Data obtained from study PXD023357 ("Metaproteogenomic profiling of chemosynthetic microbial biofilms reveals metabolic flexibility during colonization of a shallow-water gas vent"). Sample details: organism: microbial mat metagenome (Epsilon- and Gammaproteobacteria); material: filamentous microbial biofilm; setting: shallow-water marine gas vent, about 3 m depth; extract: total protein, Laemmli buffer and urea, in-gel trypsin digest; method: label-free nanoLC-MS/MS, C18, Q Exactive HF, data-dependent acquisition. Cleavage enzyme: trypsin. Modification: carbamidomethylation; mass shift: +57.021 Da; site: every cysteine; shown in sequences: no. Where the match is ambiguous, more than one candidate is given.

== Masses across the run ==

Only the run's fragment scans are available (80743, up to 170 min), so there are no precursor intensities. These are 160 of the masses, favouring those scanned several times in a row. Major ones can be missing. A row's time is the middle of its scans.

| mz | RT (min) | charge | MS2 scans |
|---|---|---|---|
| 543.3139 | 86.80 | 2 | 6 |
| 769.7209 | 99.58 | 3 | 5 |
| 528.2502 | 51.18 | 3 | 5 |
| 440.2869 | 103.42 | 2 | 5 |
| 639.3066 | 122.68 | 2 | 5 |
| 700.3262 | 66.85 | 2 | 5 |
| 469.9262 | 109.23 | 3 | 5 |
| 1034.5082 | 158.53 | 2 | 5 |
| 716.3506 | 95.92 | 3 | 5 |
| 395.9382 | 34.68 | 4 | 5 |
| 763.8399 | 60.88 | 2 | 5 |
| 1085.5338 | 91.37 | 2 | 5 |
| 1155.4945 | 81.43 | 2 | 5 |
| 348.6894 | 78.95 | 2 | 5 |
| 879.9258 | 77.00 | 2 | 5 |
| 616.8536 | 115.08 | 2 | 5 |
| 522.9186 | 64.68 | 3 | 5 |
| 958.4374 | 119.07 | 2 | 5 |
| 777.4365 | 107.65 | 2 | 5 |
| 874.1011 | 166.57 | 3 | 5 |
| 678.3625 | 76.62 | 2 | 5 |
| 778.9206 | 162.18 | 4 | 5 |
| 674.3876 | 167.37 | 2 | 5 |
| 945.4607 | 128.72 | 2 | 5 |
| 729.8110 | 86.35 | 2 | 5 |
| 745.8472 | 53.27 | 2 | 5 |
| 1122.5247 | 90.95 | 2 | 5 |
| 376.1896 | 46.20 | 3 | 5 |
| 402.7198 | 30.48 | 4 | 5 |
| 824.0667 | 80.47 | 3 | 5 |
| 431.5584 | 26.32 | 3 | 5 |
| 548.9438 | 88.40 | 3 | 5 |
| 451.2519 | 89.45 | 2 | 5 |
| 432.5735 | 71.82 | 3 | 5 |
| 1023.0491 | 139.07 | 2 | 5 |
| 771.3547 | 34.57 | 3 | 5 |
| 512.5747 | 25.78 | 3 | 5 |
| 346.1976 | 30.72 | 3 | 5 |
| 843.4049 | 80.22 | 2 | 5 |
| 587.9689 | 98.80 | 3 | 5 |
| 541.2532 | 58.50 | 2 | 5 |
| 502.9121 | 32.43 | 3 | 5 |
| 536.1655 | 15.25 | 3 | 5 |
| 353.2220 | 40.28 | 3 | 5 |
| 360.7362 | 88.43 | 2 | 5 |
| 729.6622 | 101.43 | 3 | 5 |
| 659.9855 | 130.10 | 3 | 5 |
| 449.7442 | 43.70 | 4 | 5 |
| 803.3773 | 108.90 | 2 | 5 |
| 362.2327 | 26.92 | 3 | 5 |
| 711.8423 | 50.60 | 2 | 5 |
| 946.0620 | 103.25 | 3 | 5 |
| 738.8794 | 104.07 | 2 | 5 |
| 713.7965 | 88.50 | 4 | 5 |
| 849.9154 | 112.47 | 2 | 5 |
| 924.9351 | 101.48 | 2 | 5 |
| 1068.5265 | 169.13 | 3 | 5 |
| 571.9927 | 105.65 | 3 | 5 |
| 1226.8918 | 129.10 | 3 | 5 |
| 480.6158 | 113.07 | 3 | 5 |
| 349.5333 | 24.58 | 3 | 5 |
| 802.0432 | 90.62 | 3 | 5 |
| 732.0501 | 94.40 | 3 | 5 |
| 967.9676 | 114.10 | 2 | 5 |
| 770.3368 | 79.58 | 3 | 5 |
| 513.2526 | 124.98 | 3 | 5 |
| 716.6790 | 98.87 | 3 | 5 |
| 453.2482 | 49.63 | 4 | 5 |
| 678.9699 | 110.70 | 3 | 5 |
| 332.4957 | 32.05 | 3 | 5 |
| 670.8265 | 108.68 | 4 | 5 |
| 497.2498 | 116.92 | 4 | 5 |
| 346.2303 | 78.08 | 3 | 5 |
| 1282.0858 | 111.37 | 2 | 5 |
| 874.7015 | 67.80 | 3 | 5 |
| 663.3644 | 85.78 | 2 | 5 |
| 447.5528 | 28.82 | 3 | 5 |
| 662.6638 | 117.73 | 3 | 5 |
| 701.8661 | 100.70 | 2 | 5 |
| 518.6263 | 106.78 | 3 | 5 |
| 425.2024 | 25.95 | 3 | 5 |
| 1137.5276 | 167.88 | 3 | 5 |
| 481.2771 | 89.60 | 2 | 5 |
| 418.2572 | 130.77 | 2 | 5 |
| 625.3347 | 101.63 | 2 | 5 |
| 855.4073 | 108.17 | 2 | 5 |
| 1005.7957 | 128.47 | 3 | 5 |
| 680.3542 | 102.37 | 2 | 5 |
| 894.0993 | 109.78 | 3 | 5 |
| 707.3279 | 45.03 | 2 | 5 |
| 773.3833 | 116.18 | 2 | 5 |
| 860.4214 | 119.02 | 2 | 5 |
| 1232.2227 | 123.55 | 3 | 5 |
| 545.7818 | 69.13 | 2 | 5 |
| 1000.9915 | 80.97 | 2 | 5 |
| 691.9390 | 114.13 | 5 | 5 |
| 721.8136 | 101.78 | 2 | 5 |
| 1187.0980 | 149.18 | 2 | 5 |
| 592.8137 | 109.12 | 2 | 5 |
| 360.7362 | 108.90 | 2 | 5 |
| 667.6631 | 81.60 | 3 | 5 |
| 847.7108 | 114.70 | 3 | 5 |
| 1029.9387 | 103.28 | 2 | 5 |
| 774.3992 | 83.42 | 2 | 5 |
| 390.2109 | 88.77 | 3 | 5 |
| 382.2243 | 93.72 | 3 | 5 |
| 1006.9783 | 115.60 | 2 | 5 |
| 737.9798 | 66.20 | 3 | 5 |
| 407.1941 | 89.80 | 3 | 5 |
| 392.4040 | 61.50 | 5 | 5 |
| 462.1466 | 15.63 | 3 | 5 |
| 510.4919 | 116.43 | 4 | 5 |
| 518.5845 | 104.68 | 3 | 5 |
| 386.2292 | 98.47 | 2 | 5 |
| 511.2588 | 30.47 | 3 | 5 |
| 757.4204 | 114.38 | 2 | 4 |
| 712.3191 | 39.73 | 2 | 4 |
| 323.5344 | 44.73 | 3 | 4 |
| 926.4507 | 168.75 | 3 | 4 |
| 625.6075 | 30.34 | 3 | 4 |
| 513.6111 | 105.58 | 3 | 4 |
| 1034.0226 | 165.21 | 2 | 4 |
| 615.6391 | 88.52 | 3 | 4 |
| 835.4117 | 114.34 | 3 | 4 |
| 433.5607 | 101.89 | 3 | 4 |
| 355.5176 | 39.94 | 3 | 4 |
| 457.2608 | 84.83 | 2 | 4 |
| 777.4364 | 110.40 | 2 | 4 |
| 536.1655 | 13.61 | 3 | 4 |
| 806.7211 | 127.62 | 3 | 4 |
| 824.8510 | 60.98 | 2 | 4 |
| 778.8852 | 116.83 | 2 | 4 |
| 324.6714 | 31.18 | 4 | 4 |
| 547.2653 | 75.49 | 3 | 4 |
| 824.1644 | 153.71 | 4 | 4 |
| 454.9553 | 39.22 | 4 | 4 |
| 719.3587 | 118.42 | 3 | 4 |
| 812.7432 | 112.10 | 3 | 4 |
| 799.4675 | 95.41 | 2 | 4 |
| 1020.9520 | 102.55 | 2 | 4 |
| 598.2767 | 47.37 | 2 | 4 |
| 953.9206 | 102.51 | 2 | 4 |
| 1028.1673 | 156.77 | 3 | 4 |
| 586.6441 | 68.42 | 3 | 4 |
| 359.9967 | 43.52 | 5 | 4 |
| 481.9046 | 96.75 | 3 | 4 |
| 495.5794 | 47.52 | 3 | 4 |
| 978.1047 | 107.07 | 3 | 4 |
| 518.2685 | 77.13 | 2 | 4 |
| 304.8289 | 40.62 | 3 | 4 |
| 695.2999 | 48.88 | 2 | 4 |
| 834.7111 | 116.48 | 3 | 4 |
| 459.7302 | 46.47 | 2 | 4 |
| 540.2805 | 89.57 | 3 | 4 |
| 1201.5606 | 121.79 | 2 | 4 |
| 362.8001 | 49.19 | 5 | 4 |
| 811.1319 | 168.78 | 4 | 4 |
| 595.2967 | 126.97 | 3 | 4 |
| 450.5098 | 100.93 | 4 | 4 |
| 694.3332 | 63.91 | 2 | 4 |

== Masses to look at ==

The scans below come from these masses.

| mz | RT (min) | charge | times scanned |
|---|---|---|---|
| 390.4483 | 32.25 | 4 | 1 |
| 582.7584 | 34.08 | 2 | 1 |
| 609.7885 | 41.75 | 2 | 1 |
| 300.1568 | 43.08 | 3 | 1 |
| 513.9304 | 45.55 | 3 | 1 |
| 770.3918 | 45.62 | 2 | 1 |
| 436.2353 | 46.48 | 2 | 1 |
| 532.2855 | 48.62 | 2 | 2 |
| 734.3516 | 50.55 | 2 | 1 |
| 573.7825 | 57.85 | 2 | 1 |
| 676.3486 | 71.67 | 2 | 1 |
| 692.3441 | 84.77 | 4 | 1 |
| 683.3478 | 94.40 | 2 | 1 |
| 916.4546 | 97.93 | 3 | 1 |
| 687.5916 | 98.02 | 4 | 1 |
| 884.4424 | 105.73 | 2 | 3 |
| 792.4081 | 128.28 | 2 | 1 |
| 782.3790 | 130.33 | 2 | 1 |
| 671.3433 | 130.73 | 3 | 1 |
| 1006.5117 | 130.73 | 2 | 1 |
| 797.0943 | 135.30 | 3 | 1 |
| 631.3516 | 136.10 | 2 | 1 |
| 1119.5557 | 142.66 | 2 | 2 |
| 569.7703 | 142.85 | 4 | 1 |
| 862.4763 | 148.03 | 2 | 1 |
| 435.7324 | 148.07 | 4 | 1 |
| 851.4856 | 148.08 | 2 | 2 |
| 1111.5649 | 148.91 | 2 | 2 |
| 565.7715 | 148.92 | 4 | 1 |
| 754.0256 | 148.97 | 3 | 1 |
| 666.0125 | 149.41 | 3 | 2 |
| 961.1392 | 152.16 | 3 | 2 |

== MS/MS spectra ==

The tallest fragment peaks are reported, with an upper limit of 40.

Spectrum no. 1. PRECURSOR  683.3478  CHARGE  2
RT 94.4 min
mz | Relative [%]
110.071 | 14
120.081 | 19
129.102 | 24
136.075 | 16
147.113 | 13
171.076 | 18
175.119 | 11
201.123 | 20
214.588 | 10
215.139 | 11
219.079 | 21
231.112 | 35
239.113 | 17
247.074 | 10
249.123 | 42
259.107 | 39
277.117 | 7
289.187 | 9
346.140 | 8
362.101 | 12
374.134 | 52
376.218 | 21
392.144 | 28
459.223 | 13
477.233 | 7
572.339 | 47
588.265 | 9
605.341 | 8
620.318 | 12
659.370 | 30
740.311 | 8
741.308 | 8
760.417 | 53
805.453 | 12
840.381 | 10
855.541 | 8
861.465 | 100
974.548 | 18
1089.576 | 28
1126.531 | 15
What it could be:
* EFDITTSPVSAAK (99%)
Fragment matches:
ion	m/z
Imm-F	120.08
y1-H2O+	129.10
y1+	147.11
y2-NH3+	201.12
int IT	215.14
a2+	249.12
b2-H2O+	259.11
b2+	277.12
y3+	289.19
b3-H2O+	374.13
y4+	376.22
b3+	392.14
int FDIT	477.23
y6+	572.34
b5-H2O+	588.27
y7+	659.37
y8+	760.42
y9+	861.47
y10+	974.55
y11+	1089.58

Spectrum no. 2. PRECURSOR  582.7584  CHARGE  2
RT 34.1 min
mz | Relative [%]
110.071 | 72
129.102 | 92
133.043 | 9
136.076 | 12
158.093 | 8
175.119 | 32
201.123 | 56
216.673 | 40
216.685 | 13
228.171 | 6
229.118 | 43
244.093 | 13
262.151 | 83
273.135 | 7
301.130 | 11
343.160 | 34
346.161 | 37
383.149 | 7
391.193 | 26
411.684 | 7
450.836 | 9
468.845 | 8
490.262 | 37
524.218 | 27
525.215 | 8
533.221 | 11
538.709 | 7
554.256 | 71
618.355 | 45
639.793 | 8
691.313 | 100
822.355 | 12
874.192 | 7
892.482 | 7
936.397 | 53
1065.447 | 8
What it could be:
* VENMHYESR (99%)
Fragment matches:
ion	m/z
Imm-H	110.07
Imm-Y	136.08
y1-NH3+	158.09
y1+	175.12
a2+	201.12
b2+	229.12
int EN	244.09
y2+	262.15
int HY-CO	273.14
int HY	301.13
b3+	343.16
y5++	346.16
int NMH	383.15
y3+	391.19
y6++	411.68
y8-H2O++	524.22
y8++	533.22
y4+	554.26
y5+	691.31
y6+	822.36
y7+	936.40
y8+	1065.45

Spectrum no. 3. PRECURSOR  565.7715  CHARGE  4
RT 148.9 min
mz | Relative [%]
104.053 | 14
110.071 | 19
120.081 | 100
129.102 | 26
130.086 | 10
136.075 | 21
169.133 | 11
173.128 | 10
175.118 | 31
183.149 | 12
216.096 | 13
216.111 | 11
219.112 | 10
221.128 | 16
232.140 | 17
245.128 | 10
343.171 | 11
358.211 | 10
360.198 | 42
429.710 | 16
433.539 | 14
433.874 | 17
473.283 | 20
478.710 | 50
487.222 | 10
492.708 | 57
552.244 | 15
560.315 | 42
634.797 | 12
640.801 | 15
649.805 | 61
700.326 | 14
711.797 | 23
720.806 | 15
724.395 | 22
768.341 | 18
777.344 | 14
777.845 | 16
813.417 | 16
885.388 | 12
What it could be:
* ETDKPFLMPVEDIFSIQGR with a calcium ion in place of two protons (+37.947 Da); the site is not settled (90%)
Fragment matches:
ion	m/z
Imm-M	104.05
Imm-F	120.08
y1+	175.12
y2+	232.14
int PF	245.13
y3-NH3+	343.17
int PFL	358.21
y3+	360.20
y4+	473.28
y8-NH3++	478.71
y8++	487.22
y5+	560.32
y11-H2O++	640.80
y11++	649.81
b6-H2O+	700.33
b12-H2O++	711.80
b12++	720.81
b13-H2O++	768.34
b13++	777.34
b13++ 13C	777.85
b7-H2O+	813.42
b15-H2O++	885.39

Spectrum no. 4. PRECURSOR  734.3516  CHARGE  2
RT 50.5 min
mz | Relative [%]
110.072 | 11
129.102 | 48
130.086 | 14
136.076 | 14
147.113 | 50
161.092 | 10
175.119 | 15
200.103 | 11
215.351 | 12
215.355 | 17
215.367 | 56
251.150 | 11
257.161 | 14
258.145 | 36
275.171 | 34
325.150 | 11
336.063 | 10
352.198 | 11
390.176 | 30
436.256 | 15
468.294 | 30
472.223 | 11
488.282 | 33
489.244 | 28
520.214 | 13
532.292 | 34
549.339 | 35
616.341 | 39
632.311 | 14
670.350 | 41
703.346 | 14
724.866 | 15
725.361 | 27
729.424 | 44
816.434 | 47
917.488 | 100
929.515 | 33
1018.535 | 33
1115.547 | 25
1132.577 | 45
What it could be:
* TSM(+15.99)NTGMIQNVQK (99%)
Fragment matches:
ion	m/z
y1-H2O+	129.10
y1-NH3+	130.09
y1+	147.11
a2+	161.09
y2-H2O+	257.16
y2-NH3+	258.15
y2+	275.17
y4+	488.28
y5+	616.34
y6+	729.42
y8+	917.49
y9+	1018.54
y10-NH3+	1115.55
y10+	1132.58

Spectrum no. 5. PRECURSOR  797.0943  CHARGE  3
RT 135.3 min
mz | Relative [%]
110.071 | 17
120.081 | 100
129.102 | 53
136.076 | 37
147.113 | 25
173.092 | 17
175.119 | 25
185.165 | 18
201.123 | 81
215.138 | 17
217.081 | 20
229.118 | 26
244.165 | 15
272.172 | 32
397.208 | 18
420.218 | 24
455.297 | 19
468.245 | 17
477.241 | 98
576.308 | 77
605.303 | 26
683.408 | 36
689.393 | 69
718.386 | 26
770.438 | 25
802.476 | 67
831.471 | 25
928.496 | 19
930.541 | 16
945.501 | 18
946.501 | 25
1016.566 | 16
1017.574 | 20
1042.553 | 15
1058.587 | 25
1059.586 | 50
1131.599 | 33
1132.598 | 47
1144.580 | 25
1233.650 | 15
What it could be:
* TALKDAGLSASEIDDVILVGGSTR selected as M+1 (99%)
Fragment matches:
ion	m/z
b2+	173.09
y1+	175.12
y4+	420.22
y5+	477.24
y6+	576.31
y7+	689.39
b8+	770.44
y8+	802.48
y10+	1016.57
y10+ 13C	1017.57
y11+	1131.60
y11+ 13C	1132.60
b12+	1144.58

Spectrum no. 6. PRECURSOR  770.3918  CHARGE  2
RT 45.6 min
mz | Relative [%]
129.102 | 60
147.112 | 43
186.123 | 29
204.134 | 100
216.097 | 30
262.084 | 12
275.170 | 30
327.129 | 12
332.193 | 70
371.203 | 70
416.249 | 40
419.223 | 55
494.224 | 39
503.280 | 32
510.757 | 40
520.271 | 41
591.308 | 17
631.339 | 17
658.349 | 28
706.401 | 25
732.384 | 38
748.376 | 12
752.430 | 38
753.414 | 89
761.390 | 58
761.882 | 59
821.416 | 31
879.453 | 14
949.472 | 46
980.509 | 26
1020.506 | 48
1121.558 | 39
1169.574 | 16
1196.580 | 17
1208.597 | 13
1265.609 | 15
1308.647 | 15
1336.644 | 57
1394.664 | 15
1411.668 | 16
What it could be:
* RVDVSTYQATSGAGK (99%)
Fragment matches:
ion	m/z
y1-H2O+	129.10
y1+	147.11
y2-H2O+	186.12
y2+	204.13
y3+	275.17
y4+	332.19
b3+	371.20
y5+	419.22
b9++	510.76
y6+	520.27
y7+	591.31
b6+	658.35
parent-H2O++	761.39
parent-NH3++	761.88
b7+	821.42
b8+	949.47
b9+	1020.51
b10+	1121.56
y12+	1169.57
b11+	1208.60
b12+	1265.61
a13+	1308.65
b13+	1336.64
Probably co-isolated: TNQNTTFTQSPTAK (2+, m/z 769.88): b2+ 216.10, y4+ 416.25, y5+ 503.28, y6+ 631.34, y7+ 732.38, y8+ 879.45, y9+ 980.51

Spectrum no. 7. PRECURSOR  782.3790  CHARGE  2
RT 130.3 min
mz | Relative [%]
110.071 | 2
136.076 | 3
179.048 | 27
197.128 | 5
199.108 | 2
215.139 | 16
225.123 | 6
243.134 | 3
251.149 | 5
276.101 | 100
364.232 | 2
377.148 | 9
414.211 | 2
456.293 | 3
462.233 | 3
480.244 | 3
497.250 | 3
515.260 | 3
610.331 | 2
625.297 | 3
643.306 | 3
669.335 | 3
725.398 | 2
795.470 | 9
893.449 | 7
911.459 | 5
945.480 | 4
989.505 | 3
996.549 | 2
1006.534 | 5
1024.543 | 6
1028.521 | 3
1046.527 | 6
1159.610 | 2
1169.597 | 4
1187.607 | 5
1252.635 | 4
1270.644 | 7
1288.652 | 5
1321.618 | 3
What it could be:
* ELGPTYIHLYTPC (99%)
Fragment matches:
ion	m/z
Imm-H	110.07
Imm-Y	136.08
y1+	179.05
int PT	199.11
a2+	215.14
b2-H2O+	225.12
b2+	243.13
int IH	251.15
y2+	276.10
int IHL	364.23
y3+	377.15
int YIH	414.21
b5-H2O+	480.24
int TYIH	515.26
b6-H2O+	643.31
int PTYIHL	725.40
b8-H2O+	893.45
b8+	911.46
a9+	996.55
b9-H2O+	1006.53
b9+	1024.54
a10+	1159.61
b10-H2O+	1169.60
b10+	1187.61
b11-H2O+	1270.64
b11+	1288.65
y11+	1321.62

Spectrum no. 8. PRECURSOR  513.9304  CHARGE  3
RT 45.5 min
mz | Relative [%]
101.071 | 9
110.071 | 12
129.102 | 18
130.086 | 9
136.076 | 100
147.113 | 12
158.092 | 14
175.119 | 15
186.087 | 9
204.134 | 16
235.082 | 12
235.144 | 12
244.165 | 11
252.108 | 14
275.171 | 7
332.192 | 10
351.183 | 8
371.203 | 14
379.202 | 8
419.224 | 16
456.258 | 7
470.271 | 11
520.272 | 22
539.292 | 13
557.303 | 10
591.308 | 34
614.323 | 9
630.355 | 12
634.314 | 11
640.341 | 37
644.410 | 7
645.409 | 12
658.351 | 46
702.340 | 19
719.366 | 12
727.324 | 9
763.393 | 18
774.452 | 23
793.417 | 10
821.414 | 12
The same neutral mass as scan 6, in a different charge state and at about the same time. Recurring here: that scan's b7+, y1+, y2+, y3+, y4+, y5+, y6+ and y7+.
What it could be:
* RVDVSTYQATSGAGK (99%)
Fragment matches:
ion	m/z
Imm-Q	101.07
y1-H2O+	129.10
y1-NH3+	130.09
Imm-Y	136.08
y1+	147.11
int GAG	186.09
y2+	204.13
y3+	275.17
y4+	332.19
y8-H2O++	351.18
b3+	371.20
y5+	419.22
b4+	470.27
y6+	520.27
b5-H2O+	539.29
b5+	557.30
y7+	591.31
a6+	630.36
b6-H2O+	640.34
b6+	658.35
y8-NH3+	702.34
y8+	719.37
a7+	793.42
b7+	821.41

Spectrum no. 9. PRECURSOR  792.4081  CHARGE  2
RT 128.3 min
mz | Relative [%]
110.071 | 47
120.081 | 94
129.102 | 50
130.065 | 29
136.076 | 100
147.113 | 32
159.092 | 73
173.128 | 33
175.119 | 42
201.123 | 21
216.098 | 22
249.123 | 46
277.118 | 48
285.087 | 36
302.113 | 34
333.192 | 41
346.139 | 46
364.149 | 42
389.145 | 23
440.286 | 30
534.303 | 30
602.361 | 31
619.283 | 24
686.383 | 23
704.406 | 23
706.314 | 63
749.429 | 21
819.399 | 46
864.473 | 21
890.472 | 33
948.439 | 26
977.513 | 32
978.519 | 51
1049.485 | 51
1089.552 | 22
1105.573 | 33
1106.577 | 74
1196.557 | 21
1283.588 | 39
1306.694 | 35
What it could be:
* FESIQNNFSLLNR selected as M+2 (99%)
Fragment matches:
ion	m/z
Imm-F	120.08
y1+	175.12
a2+	249.12
b2+	277.12
b3-H2O+	346.14
b3+	364.15
y5+	602.36
y6+	749.43
y8+	977.51
y8+ 13C	978.52
y9+	1105.57
y9+ 13C	1106.58

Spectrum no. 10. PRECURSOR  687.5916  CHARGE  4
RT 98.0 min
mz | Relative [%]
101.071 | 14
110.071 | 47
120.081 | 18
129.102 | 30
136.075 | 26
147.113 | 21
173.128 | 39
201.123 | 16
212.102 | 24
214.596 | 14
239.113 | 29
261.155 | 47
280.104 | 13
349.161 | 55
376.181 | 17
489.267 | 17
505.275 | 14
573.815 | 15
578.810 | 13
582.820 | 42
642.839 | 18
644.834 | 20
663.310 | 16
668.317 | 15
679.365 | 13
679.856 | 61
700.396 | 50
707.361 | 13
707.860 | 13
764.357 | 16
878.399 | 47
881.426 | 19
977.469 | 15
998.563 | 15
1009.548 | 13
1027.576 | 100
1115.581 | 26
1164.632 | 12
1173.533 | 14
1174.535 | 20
What it could be:
* THFKPTPSIFQEQNTINTANEAMK (90%)
Fragment matches:
ion	m/z
Imm-Q	101.07
Imm-H	110.07
Imm-F	120.08
y1-H2O+	129.10
y1+	147.11
b2+	239.11
b9++	505.28
b10++	578.81
b11++	642.84
y6+	663.31
b12++	707.36
b12++ 13C	707.86
y7+	764.36
y8+	878.40
b9+	1009.55

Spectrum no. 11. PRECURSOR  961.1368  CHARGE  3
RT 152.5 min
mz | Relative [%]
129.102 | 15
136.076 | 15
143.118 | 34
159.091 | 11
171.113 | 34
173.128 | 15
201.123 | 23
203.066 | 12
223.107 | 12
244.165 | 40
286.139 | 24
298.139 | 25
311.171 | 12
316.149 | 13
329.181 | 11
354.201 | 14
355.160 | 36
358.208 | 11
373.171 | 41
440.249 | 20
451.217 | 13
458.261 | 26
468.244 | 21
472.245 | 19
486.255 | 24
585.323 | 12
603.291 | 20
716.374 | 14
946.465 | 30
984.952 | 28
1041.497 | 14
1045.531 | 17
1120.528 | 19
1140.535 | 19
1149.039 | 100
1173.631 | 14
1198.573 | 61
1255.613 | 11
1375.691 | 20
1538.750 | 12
What it could be:
* GLDSLVGGTIWDEYSN(+0.98)KVTELMNNPK (95%)
Fragment matches:
ion	m/z
y1-H2O+	129.10
Imm-Y	136.08
a2+	143.12
Imm-W	159.09
b2+	171.11
int SL-CO	173.13
int SL	201.12
int DS	203.07
y2+	244.17
b3+	286.14
int LDS-H2O	298.14
int LDS	316.15
int GGTI	329.18
b4-H2O+	355.16
y3+	358.21
b4+	373.17
a5+	458.26
b5-H2O+	468.24
b5+	486.26
b6+	585.32
y5+	603.29
y6+	716.37
y8+	946.47
y16++	984.95
y17++	1041.50
y9+	1045.53
y19++	1120.53
y20-NH3++	1140.54
y20++	1149.04
y10+	1173.63
y21++	1198.57
y12+	1375.69
y13+	1538.75

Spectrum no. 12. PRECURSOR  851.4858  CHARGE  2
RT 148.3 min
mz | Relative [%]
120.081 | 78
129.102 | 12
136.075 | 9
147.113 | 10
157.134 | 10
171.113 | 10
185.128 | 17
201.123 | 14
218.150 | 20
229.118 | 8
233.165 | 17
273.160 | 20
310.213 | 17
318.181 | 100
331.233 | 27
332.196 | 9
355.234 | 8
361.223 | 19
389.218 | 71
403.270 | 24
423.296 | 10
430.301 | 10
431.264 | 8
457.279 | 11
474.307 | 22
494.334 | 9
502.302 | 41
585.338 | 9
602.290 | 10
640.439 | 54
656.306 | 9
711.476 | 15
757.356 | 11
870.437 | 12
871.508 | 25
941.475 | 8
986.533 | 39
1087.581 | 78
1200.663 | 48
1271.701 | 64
What it could be:
* IGFIALTDCAPLVIAK (99%)
Fragment matches:
ion	m/z
Imm-F	120.08
y1-H2O+	129.10
y1+	147.11
int IA-CO	157.13
b2+	171.11
int IA	185.13
y2-NH3+	201.12
y2+	218.15
int PLV	310.21
b3+	318.18
y3+	331.23
int FIA	332.20
int GFIA	389.22
a4+	403.27
int PLVI	423.30
y4+	430.30
b4+	431.26
a5+	474.31
int PLVIA	494.33
b5+	502.30
y6+	640.44
y7+	711.48
y8+	871.51
y9+	986.53
y10+	1087.58
y11+	1200.66
y12+	1271.70

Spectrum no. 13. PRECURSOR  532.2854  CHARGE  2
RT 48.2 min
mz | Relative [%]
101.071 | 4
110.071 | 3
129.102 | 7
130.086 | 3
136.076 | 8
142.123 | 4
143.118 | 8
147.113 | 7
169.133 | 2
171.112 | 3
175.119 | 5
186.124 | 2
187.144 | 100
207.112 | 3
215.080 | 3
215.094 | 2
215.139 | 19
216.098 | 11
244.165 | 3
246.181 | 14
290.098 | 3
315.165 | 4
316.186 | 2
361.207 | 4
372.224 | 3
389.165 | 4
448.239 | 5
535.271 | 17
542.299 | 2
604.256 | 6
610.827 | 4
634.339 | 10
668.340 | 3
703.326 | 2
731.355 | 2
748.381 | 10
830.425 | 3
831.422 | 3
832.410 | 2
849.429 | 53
What it could be:
* TITNVSSDVK (99%)
Fragment matches:
ion	m/z
y1-H2O+	129.10
y1-NH3+	130.09
y1+	147.11
a2+	187.14
b2+	215.14
int TN	216.10
y2+	246.18
int SSD	290.10
int TNV	315.17
b3+	316.19
y3+	361.21
int VSSD	389.17
y4+	448.24
y5+	535.27
y6+	634.34
y7-NH3+	731.36
y7+	748.38
y8-H2O+	831.42
y8-NH3+	832.41
y8+	849.43

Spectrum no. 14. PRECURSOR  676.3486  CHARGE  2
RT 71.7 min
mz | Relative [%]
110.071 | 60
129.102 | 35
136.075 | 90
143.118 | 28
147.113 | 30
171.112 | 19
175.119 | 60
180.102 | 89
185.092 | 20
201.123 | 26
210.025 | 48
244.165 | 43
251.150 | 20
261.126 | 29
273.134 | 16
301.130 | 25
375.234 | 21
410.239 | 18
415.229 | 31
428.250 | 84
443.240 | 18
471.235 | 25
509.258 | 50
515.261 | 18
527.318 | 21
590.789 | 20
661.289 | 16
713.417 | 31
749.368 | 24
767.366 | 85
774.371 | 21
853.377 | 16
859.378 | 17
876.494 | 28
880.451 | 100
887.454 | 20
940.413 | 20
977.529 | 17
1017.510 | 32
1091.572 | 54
What it could be:
* GIYHLYNDTVR selected as M+1 (99%)
Fragment matches:
ion	m/z
Imm-H	110.07
Imm-Y	136.08
a2+	143.12
b2+	171.11
y1+	175.12
int TV	201.12
int HL	251.15
int YH-CO	273.13
int YH	301.13
y3+	375.23
a4+	443.24
b4+	471.24
y8++	509.26
y9++	590.79
y6+	767.37
y7+	880.45
y8+	1017.51

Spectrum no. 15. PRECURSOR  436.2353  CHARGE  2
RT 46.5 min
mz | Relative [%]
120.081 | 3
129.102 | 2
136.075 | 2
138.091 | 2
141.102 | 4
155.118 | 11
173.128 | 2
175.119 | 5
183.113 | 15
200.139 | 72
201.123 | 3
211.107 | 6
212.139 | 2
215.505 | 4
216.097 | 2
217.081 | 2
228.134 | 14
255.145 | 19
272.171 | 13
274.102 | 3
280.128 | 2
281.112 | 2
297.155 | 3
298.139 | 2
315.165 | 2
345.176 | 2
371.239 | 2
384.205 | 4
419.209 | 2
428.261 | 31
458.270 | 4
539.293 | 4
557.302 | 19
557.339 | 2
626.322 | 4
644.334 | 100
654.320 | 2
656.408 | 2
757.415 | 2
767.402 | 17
What it could be:
* NLSEGVPR (99%)
Fragment matches:
ion	m/z
int LS-CO	173.13
y1+	175.12
int LS-H2O	183.11
a2+	200.14
int LS	201.12
b2-NH3+	211.11
int SE	217.08
b2+	228.13
y2-NH3+	255.15
y2+	272.17
int SEG	274.10
b3-H2O+	297.16
b3-NH3+	298.14
b3+	315.17
y3+	371.24
y4+	428.26
y5-H2O+	539.29
y5+	557.30
y6-H2O+	626.32
y6+	644.33
y7+	757.42

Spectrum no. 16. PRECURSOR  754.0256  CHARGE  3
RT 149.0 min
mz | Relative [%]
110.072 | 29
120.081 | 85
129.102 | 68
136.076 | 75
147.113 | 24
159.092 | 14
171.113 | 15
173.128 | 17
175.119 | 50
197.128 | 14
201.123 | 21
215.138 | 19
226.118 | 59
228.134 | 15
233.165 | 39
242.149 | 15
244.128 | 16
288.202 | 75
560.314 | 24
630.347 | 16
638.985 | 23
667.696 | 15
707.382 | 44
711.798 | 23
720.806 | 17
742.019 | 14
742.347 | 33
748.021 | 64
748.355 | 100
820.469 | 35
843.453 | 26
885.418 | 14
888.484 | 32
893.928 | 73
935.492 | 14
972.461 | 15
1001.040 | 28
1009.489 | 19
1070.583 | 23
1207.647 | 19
What it could be:
* ETDKPFLMPVEDIFSIQGR + a calcium ion in place of two protons (+37.947 Da) (site open) (40%)
Fragment matches:
ion	m/z
Imm-F	120.08
int SI-CO	173.13
y1+	175.12
int PV	197.13
int SI	201.12
int IQ	242.15
int DK	244.13
y5+	560.31
y16+++	638.99
y6+	707.38
b12-H2O++	711.80
b12++	720.81
parent-H2O+++	748.02
parent-NH3+++	748.36
y7+	820.47
y15-NH3++	885.42
y15++	893.93
y8+	935.49

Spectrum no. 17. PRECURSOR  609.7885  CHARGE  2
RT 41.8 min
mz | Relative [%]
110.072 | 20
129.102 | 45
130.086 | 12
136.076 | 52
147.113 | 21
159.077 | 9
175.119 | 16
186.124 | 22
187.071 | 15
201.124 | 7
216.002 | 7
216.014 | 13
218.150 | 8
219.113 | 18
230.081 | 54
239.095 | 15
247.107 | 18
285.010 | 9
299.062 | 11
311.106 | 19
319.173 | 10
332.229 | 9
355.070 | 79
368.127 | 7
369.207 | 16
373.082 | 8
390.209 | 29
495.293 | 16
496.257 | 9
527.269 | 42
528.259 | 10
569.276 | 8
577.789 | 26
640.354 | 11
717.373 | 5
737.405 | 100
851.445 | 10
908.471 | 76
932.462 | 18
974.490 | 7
What it could be:
* YM(+15.99)GNPLHAGSR (99%)
Fragment matches:
ion	m/z
Imm-H	110.07
Imm-Y	136.08
y1+	175.12
b2-CH4SO+	247.11
b2+	311.11
y3+	319.17
b3+	368.13
y7++	369.21
y4+	390.21
y10-CH4SO++	496.26
y5+	527.27
y10++	528.26
parent-CH4SO++	577.79
y6+	640.35
y7+	737.41
y8+	851.45
y9+	908.47

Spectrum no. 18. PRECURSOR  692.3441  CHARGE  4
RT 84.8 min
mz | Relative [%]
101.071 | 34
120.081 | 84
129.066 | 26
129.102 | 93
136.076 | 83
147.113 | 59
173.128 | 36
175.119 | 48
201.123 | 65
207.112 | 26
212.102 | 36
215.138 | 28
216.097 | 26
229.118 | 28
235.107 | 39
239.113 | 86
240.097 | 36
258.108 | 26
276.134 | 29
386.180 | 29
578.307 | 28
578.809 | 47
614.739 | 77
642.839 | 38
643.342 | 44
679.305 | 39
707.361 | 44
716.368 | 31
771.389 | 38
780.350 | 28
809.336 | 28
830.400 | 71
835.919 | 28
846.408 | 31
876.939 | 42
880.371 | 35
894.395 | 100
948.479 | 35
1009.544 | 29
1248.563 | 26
What it could be:
* THFKPTPSIFQEQNTINTANEAM(+15.99)K selected as M+3 (90%)
Fragment matches:
ion	m/z
Imm-Q	101.07
Imm-F	120.08
y1-H2O+	129.10
y1+	147.11
b2+	239.11
b3+	386.18
b10++	578.81
b11++	642.84
int PTPSIF	643.34
y6+	679.31
b12++	707.36
b13++	771.39
y7+	780.35
y8-CH4SO+	830.40
y8+	894.40
b9+	1009.54

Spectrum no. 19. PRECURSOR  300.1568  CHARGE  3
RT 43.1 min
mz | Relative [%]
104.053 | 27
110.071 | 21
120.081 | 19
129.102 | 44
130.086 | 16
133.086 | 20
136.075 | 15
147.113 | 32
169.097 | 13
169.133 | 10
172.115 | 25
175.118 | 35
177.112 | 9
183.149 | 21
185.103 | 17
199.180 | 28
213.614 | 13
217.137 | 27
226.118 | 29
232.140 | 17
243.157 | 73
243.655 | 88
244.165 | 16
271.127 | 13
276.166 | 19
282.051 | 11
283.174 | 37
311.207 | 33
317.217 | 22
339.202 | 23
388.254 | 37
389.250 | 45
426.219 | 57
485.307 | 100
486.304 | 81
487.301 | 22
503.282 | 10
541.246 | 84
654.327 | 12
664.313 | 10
What it could be:
* MLIDGHGR (99%)
Fragment matches:
ion	m/z
Imm-M	104.05
Imm-H	110.07
y1+	175.12
y3++	185.10
y4++	213.61
a2+	217.14
y2+	232.14
y5++	271.13
y4+	426.22
y5+	541.25
y6+	654.33

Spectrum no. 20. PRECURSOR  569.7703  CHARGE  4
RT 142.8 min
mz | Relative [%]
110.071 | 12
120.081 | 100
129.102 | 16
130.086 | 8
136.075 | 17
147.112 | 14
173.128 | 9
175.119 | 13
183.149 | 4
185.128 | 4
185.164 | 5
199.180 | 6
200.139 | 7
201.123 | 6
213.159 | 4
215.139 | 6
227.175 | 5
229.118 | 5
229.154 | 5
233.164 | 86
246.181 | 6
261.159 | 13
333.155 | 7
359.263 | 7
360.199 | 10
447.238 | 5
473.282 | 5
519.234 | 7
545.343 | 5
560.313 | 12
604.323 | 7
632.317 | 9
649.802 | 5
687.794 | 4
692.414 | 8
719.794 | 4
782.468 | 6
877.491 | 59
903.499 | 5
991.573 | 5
What it could be:
* ETDKPFLM(+15.99)PVEDIFSIQGR and a calcium ion in place of two protons (+37.947 Da), position not fixed by the fragments (40%)
Fragment matches:
ion	m/z
Imm-F	120.08
y1+	175.12
y3+	360.20
y4+	473.28
y5+	560.31
y11++	649.80
b12-H2O++	719.79

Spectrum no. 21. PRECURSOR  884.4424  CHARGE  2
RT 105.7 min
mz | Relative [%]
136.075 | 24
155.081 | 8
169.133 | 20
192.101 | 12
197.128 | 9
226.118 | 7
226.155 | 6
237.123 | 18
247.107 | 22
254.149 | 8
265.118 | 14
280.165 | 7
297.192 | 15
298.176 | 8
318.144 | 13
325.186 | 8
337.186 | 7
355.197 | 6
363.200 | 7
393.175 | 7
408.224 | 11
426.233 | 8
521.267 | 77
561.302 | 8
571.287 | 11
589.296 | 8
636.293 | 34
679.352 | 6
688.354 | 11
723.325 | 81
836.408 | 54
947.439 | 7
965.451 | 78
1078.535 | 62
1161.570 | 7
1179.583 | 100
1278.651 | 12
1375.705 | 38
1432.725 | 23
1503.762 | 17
What it could be: no reliable match

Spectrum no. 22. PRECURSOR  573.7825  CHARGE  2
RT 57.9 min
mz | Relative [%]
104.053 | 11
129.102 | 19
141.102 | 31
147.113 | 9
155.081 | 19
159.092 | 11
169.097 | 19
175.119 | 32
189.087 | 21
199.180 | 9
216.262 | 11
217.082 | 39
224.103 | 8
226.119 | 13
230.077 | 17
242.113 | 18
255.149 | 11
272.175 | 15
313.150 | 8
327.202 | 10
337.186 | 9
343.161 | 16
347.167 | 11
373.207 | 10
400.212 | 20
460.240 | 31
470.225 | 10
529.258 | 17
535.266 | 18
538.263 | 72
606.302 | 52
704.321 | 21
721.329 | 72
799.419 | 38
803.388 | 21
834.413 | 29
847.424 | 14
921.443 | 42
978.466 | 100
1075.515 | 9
What it could be:
* APGSLDASCIR (99%)
Fragment matches:
ion	m/z
a2+	141.10
int PG	155.08
b2+	169.10
y1+	175.12
int PGS-H2O	224.10
b3+	226.12
int PGS	242.11
b4+	313.15
int PGSLD	470.23
y10-H2O++	529.26
y4+	535.27
y10++	538.26
y5+	606.30
y6+	721.33
y7+	834.41
y8+	921.44
y9+	978.47
y10+	1075.52

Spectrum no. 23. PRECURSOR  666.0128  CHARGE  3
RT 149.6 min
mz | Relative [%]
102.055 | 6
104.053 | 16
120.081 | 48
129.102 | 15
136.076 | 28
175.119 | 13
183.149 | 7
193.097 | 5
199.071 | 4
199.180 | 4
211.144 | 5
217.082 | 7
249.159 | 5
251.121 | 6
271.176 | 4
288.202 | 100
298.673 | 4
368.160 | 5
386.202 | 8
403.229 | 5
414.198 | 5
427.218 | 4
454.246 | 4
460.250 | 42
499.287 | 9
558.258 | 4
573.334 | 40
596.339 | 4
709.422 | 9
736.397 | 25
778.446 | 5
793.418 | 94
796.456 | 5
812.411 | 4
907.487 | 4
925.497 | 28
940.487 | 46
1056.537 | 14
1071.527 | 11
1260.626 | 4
What it could be:
* IKADAPLSEMFGYIGDLR (98%)
Fragment matches:
ion	m/z
Imm-E	102.06
Imm-M	104.05
Imm-F	120.08
Imm-Y	136.08
y1+	175.12
int PL-CO	183.15
int SE-H2O	199.07
int PL	211.14
int SE	217.08
y2-NH3+	271.18
y2+	288.20
b6++	298.67
int FGY	368.16
y3-NH3+	386.20
y3+	403.23
int PLSE	427.22
b9-H2O++	454.25
y4+	460.25
b5+	499.29
int PLSEM	558.26
y5+	573.33
b6+	596.34
b7+	709.42
y6+	736.40
b8-H2O+	778.45
y7+	793.42
b8+	796.46
b9-H2O+	907.49
b9+	925.50
y8+	940.49
b10+	1056.54
y9+	1071.53
b12+	1260.63

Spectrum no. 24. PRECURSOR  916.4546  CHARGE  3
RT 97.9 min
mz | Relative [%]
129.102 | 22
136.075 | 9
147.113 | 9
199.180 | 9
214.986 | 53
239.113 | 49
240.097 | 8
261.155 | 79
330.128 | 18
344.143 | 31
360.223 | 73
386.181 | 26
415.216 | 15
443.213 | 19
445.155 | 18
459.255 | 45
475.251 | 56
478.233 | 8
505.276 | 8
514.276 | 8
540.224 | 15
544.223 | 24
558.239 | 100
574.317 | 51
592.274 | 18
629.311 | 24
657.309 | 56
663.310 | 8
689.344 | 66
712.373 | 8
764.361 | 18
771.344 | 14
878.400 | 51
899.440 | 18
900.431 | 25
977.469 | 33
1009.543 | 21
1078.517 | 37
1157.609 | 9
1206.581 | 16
Same neutral mass as scan 10, at another charge and at about the same time. Recurring here: scan 10's b2+, b9+, b9++, y1+, y6+, y7+ and y8+.
What it could be:
* THFKPTPSIFQEQNTINTANEAMK (99%)
Fragment matches:
ion	m/z
y1-H2O+	129.10
y1+	147.11
b2+	239.11
b3+	386.18
y4+	478.23
b9++	505.28
b4+	514.28
y5+	592.27
y6+	663.31
b6+	712.37
y7+	764.36
y8+	878.40
b9+	1009.54
y11+	1206.58

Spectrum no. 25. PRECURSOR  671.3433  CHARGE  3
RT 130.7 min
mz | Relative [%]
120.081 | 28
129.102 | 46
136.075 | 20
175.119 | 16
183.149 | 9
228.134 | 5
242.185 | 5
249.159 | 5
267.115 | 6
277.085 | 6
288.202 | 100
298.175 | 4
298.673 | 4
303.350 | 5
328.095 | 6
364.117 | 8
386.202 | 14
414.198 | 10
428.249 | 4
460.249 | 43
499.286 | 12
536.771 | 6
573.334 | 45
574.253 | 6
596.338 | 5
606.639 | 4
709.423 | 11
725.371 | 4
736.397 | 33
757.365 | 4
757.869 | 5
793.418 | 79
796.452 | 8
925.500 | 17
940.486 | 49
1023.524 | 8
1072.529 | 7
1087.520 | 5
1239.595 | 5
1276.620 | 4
Relative to scan 23, this peptide measures about 15.99 Da heavier. The peaks in common include that scan's b9+, y1+, y2+, y4+, y5+, y6+, y7+ and y8+. Moved by the same mass: scan 23's b10+ to 1072.53, b12+ to 1276.62, y9+ to 1087.52.
What it could be:
* IKADAPLSEM(+15.99)FGYIGDLR (98%)
Fragment matches:
ion	m/z
Imm-F	120.08
Imm-Y	136.08
y1+	175.12
b2+	242.19
int EM(+15.99)	277.09
y2+	288.20
int PLS	298.18
b6++	298.67
int SEM(+15.99)	364.12
y3-NH3+	386.20
b4+	428.25
y4+	460.25
b5+	499.29
b10++	536.77
y5+	573.33
int PLSEM(+15.99)	574.25
b6+	596.34
b7+	709.42
y13-CH4SO++	725.37
y6+	736.40
y13++	757.37
y13++ 13C	757.87
y7+	793.42
b8+	796.45
b9+	925.50
y8+	940.49
y9-CH4SO+	1023.52
b10+	1072.53
y9+	1087.52
y11-CH4SO+	1239.60
b12+	1276.62

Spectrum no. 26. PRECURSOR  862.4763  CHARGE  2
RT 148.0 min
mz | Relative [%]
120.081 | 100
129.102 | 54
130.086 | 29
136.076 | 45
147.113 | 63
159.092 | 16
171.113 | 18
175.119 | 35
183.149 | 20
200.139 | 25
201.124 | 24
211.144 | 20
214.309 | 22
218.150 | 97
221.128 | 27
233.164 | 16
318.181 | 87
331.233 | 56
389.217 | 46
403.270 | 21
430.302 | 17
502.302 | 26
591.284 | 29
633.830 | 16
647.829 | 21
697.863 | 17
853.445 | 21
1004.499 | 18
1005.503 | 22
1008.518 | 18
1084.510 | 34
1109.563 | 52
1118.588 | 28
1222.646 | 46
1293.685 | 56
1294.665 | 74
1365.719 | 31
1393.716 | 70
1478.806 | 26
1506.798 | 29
Relative to scan 12, this peptide measures about 21.98 Da heavier. Recurring here: scan 12's b2+, b3+, b5+, y1+, y2+, y3+ and y4+. Shifted by that mass: scan 12's y9+ to 1008.52, y10+ to 1109.56, y11+ to 1222.65, y12+ to 1293.69.
What it could be:
* IGFIALTDCAPLVIAK, carrying a sodium ion in place of a proton (+21.982 Da) at an undetermined site (90%)
Fragment matches:
ion	m/z
Imm-F	120.08
y1-H2O+	129.10
y1-NH3+	130.09
y1+	147.11
b2+	171.11
int PL-CO	183.15
y2-H2O+	200.14
y2-NH3+	201.12
int PL	211.14
y2+	218.15
b3+	318.18
y3+	331.23
int GFIA	389.22
y4+	430.30
b5+	502.30
b8+	853.45
y9+	1008.52
b10+	1084.51
y10+	1109.56
y11+	1222.65
y12+	1293.69
a13+	1365.72
b13+	1393.72
a14+	1478.81
b14+	1506.80

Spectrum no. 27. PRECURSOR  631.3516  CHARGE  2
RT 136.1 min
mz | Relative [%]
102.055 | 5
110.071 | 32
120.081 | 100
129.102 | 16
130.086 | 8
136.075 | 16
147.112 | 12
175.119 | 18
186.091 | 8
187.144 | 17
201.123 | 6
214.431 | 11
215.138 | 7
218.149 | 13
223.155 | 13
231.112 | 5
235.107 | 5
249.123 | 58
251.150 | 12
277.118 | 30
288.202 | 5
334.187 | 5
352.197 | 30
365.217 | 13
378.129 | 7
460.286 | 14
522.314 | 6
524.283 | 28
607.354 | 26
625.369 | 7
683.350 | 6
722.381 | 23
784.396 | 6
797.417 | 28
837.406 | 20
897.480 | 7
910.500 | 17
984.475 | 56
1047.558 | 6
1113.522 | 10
What it could be: no reliable match

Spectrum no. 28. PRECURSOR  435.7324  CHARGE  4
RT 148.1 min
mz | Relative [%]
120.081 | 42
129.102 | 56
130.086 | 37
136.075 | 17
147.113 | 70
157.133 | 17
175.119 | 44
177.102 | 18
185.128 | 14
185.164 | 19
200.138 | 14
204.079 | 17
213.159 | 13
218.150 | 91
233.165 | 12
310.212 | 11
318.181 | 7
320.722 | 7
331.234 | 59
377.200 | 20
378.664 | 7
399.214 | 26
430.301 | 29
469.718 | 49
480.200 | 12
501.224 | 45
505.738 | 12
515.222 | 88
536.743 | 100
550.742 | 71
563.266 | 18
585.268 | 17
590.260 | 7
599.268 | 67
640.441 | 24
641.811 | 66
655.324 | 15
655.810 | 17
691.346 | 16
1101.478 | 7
Compared with scan 12, the neutral mass is about 37.94 Da heavier. The peaks in common include that scan's b3+, y1+, y2+, y3+, y4+ and y6+.
What it could be:
* IGFIALTDCAPLVIAK plus a calcium ion in place of two protons (+37.947 Da), site not determined (90%)
Fragment matches:
ion	m/z
Imm-F	120.08
y1-H2O+	129.10
y1-NH3+	130.09
y1+	147.11
y2-H2O+	200.14
y2+	218.15
int PLV	310.21
b3+	318.18
y6++	320.72
y3+	331.23
y4+	430.30
y10++	563.27
y6+	640.44
y12++	655.32

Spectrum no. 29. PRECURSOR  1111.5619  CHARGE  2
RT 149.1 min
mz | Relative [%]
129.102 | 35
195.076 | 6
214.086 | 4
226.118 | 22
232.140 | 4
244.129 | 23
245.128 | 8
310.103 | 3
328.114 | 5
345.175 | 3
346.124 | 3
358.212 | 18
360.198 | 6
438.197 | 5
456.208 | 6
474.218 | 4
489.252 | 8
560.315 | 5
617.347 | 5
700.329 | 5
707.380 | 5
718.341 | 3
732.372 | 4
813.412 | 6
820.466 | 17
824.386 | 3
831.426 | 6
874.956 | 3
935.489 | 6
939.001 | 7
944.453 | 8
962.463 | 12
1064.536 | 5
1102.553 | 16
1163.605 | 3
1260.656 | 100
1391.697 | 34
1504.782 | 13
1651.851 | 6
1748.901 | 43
Compared with scan 3, this peptide measures about 37.95 Da lighter. Recurring here: scan 3's y2+, y3+ and y5+.
What it could be:
* ETDKPFLMPVEDIFSIQGR (99%)
Fragment matches:
ion	m/z
y2+	232.14
int DK	244.13
int PF	245.13
b3-H2O+	328.11
int TDK	345.18
b3+	346.12
int PFL	358.21
y3+	360.20
b4-H2O+	456.21
b4+	474.22
int PFLM	489.25
y5+	560.32
b6-H2O+	700.33
y6+	707.38
b6+	718.34
b7-H2O+	813.41
y7+	820.47
b7+	831.43
y15++	874.96
y8+	935.49
y16++	939.00
b8-H2O+	944.45
b8+	962.46
y9+	1064.54
parent-H2O++	1102.55
y10+	1163.61
y11+	1260.66
y12+	1391.70
y13+	1504.78
y14+	1651.85
y15+	1748.90

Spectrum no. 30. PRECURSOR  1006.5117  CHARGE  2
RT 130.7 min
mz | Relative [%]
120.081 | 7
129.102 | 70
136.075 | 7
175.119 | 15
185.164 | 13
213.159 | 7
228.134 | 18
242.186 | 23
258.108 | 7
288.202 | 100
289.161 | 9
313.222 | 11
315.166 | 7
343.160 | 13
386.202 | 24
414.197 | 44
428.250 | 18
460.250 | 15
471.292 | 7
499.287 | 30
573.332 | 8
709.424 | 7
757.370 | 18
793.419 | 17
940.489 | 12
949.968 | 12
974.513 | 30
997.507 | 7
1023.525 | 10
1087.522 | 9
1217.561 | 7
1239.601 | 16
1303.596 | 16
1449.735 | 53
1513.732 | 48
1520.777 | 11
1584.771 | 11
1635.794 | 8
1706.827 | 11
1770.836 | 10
The same neutral mass as scan 25, in a different charge state and at about the same time. The peaks in common include scan 25's y1+, y2+, y4+, y5+, y7+, y8+, y9+ and y13++.
What it could be:
* IKADAPLSEM(+15.99)FGYIGDLR (99%)
Fragment matches:
ion	m/z
Imm-F	120.08
Imm-Y	136.08
y1+	175.12
b2+	242.19
int ADA	258.11
y2+	288.20
b3+	313.22
int KAD	315.17
y3-NH3+	386.20
b4+	428.25
y4+	460.25
a5+	471.29
b5+	499.29
y5+	573.33
b7+	709.42
y13++	757.37
y7+	793.42
y8+	940.49
y17++	949.97
parent-CH4SO++	974.51
parent-H2O++	997.51
y9-CH4SO+	1023.53
y9+	1087.52
y11-CH4SO+	1239.60
y11+	1303.60
y13-CH4SO+	1449.74
y13+	1513.73
y14-CH4SO+	1520.78
y14+	1584.77
y15-CH4SO+	1635.79
y16-CH4SO+	1706.83
y16+	1770.84

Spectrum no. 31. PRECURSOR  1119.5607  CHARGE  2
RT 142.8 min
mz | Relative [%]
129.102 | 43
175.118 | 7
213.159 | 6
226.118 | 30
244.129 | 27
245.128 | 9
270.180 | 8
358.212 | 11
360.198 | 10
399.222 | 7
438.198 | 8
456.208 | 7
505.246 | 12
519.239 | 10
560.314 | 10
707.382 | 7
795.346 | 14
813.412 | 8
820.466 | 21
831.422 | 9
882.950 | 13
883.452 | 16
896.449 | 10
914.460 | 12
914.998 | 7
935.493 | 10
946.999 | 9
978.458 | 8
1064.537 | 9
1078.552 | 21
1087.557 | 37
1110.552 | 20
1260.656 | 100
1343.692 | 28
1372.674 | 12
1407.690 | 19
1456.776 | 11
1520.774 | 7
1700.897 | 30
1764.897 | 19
Relative to scan 29, the neutral mass is about 16.00 Da heavier. Recurring here: scan 29's b7+, y3+, y5+, y6+, y7+, y8+, y9+ and y11+. Shifted by that mass, divided by the ion's charge: scan 29's b8+ to 978.46, y12+ to 1407.69, y13+ to 1520.77, y15+ to 1764.90, y15++ to 882.95.
What it could be:
* ETDKPFLM(+15.99)PVEDIFSIQGR (99%)
Fragment matches:
ion	m/z
y1+	175.12
int DK	244.13
int PF	245.13
int PFL	358.21
y3+	360.20
b4-H2O+	456.21
int PFLM(+15.99)	505.25
y5+	560.31
y6+	707.38
b7-H2O+	813.41
y7+	820.47
b7+	831.42
y15++	882.95
y15++ 13C	883.45
b8-CH4SO+	914.46
y16-CH4SO++	915.00
y8+	935.49
y16++	947.00
b8+	978.46
y9+	1064.54
parent-CH4SO++	1087.56
parent-H2O++	1110.55
y11+	1260.66
y12-CH4SO+	1343.69
y12+	1407.69
y13-CH4SO+	1456.78
y13+	1520.77
y15-CH4SO+	1700.90
y15+	1764.90

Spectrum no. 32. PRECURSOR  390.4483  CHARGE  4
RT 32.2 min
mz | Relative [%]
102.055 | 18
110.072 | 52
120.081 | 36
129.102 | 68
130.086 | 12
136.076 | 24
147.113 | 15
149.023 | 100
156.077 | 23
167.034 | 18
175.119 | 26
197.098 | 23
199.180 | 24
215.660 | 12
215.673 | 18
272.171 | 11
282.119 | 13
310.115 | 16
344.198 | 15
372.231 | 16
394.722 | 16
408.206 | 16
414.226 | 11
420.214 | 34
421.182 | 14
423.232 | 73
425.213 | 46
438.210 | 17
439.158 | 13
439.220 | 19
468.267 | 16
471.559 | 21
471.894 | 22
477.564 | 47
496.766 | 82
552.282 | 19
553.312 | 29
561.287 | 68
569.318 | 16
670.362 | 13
What it could be:
* KN(+0.98)GHEFGTTTGRPR (95%)
Fragment matches:
ion	m/z
Imm-E	102.06
Imm-H	110.07
Imm-F	120.08
y1+	175.12
y2+	272.17
int N(+0.98)GH	310.12
y6++	344.20
y7++	394.72
y8-H2O++	414.23
y11+++	420.21
b4-NH3+	421.18
y8++	423.23
b4+	438.21
int N(+0.98)GHE	439.16
y12+++	439.22
y4-NH3+	468.27
y13+++	477.56
y9++	496.77
y10-H2O++	552.28
y10++	561.29
y5-NH3+	569.32
y6-NH3+	670.36

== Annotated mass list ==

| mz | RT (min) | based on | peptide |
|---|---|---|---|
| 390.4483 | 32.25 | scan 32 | KN(+0.98)GHEFGTTTGRPR |
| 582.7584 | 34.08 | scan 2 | VENMHYESR |
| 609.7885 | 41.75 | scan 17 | YM(+15.99)GNPLHAGSR |
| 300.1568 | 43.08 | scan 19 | MLIDGHGR |
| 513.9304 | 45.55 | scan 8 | RVDVSTYQATSGAGK |
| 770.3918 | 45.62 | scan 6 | RVDVSTYQATSGAGK |
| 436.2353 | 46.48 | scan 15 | NLSEGVPR |
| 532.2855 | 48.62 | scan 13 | TITNVSSDVK |
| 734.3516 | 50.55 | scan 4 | TSM(+15.99)NTGMIQNVQK |
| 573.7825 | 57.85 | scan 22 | APGSLDASCIR |
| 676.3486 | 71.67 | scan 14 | GIYHLYNDTVR selected as M+1 |
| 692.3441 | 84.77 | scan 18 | THFKPTPSIFQEQNTINTANEAM(+15.99)K selected as M+3 |
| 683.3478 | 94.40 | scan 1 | EFDITTSPVSAAK |
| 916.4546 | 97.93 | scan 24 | THFKPTPSIFQEQNTINTANEAMK |
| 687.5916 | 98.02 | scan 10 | THFKPTPSIFQEQNTINTANEAMK |
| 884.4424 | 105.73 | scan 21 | unlabelled |
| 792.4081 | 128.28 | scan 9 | FESIQNNFSLLNR selected as M+2 |
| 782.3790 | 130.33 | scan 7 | ELGPTYIHLYTPC |
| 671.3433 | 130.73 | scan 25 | IKADAPLSEM(+15.99)FGYIGDLR |
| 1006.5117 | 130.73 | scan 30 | IKADAPLSEM(+15.99)FGYIGDLR |
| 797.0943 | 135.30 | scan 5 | TALKDAGLSASEIDDVILVGGSTR selected as M+1 |
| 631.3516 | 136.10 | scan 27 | unlabelled |
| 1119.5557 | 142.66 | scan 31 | ETDKPFLM(+15.99)PVEDIFSIQGR |
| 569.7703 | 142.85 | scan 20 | ETDKPFLM(+15.99)PVEDIFSIQGR plus a calcium ion in place of two protons (+37.947 Da), site not determined (only a guess) |
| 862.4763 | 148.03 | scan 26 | IGFIALTDCAPLVIAK plus a sodium ion in place of a proton (+21.982 Da), site not determined |
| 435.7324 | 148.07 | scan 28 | IGFIALTDCAPLVIAK and a calcium ion in place of two protons (+37.947 Da), position not fixed by the fragments |
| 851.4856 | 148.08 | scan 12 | IGFIALTDCAPLVIAK |
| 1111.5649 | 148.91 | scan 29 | ETDKPFLMPVEDIFSIQGR |
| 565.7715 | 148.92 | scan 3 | ETDKPFLMPVEDIFSIQGR and a calcium ion in place of two protons (+37.947 Da), position not fixed by the fragments |
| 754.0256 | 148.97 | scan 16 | ETDKPFLMPVEDIFSIQGR and a calcium ion in place of two protons (+37.947 Da), position not fixed by the fragments (only a guess) |
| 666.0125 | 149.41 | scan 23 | IKADAPLSEMFGYIGDLR |
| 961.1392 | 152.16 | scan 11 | GLDSLVGGTIWDEYSN(+0.98)KVTELMNNPK |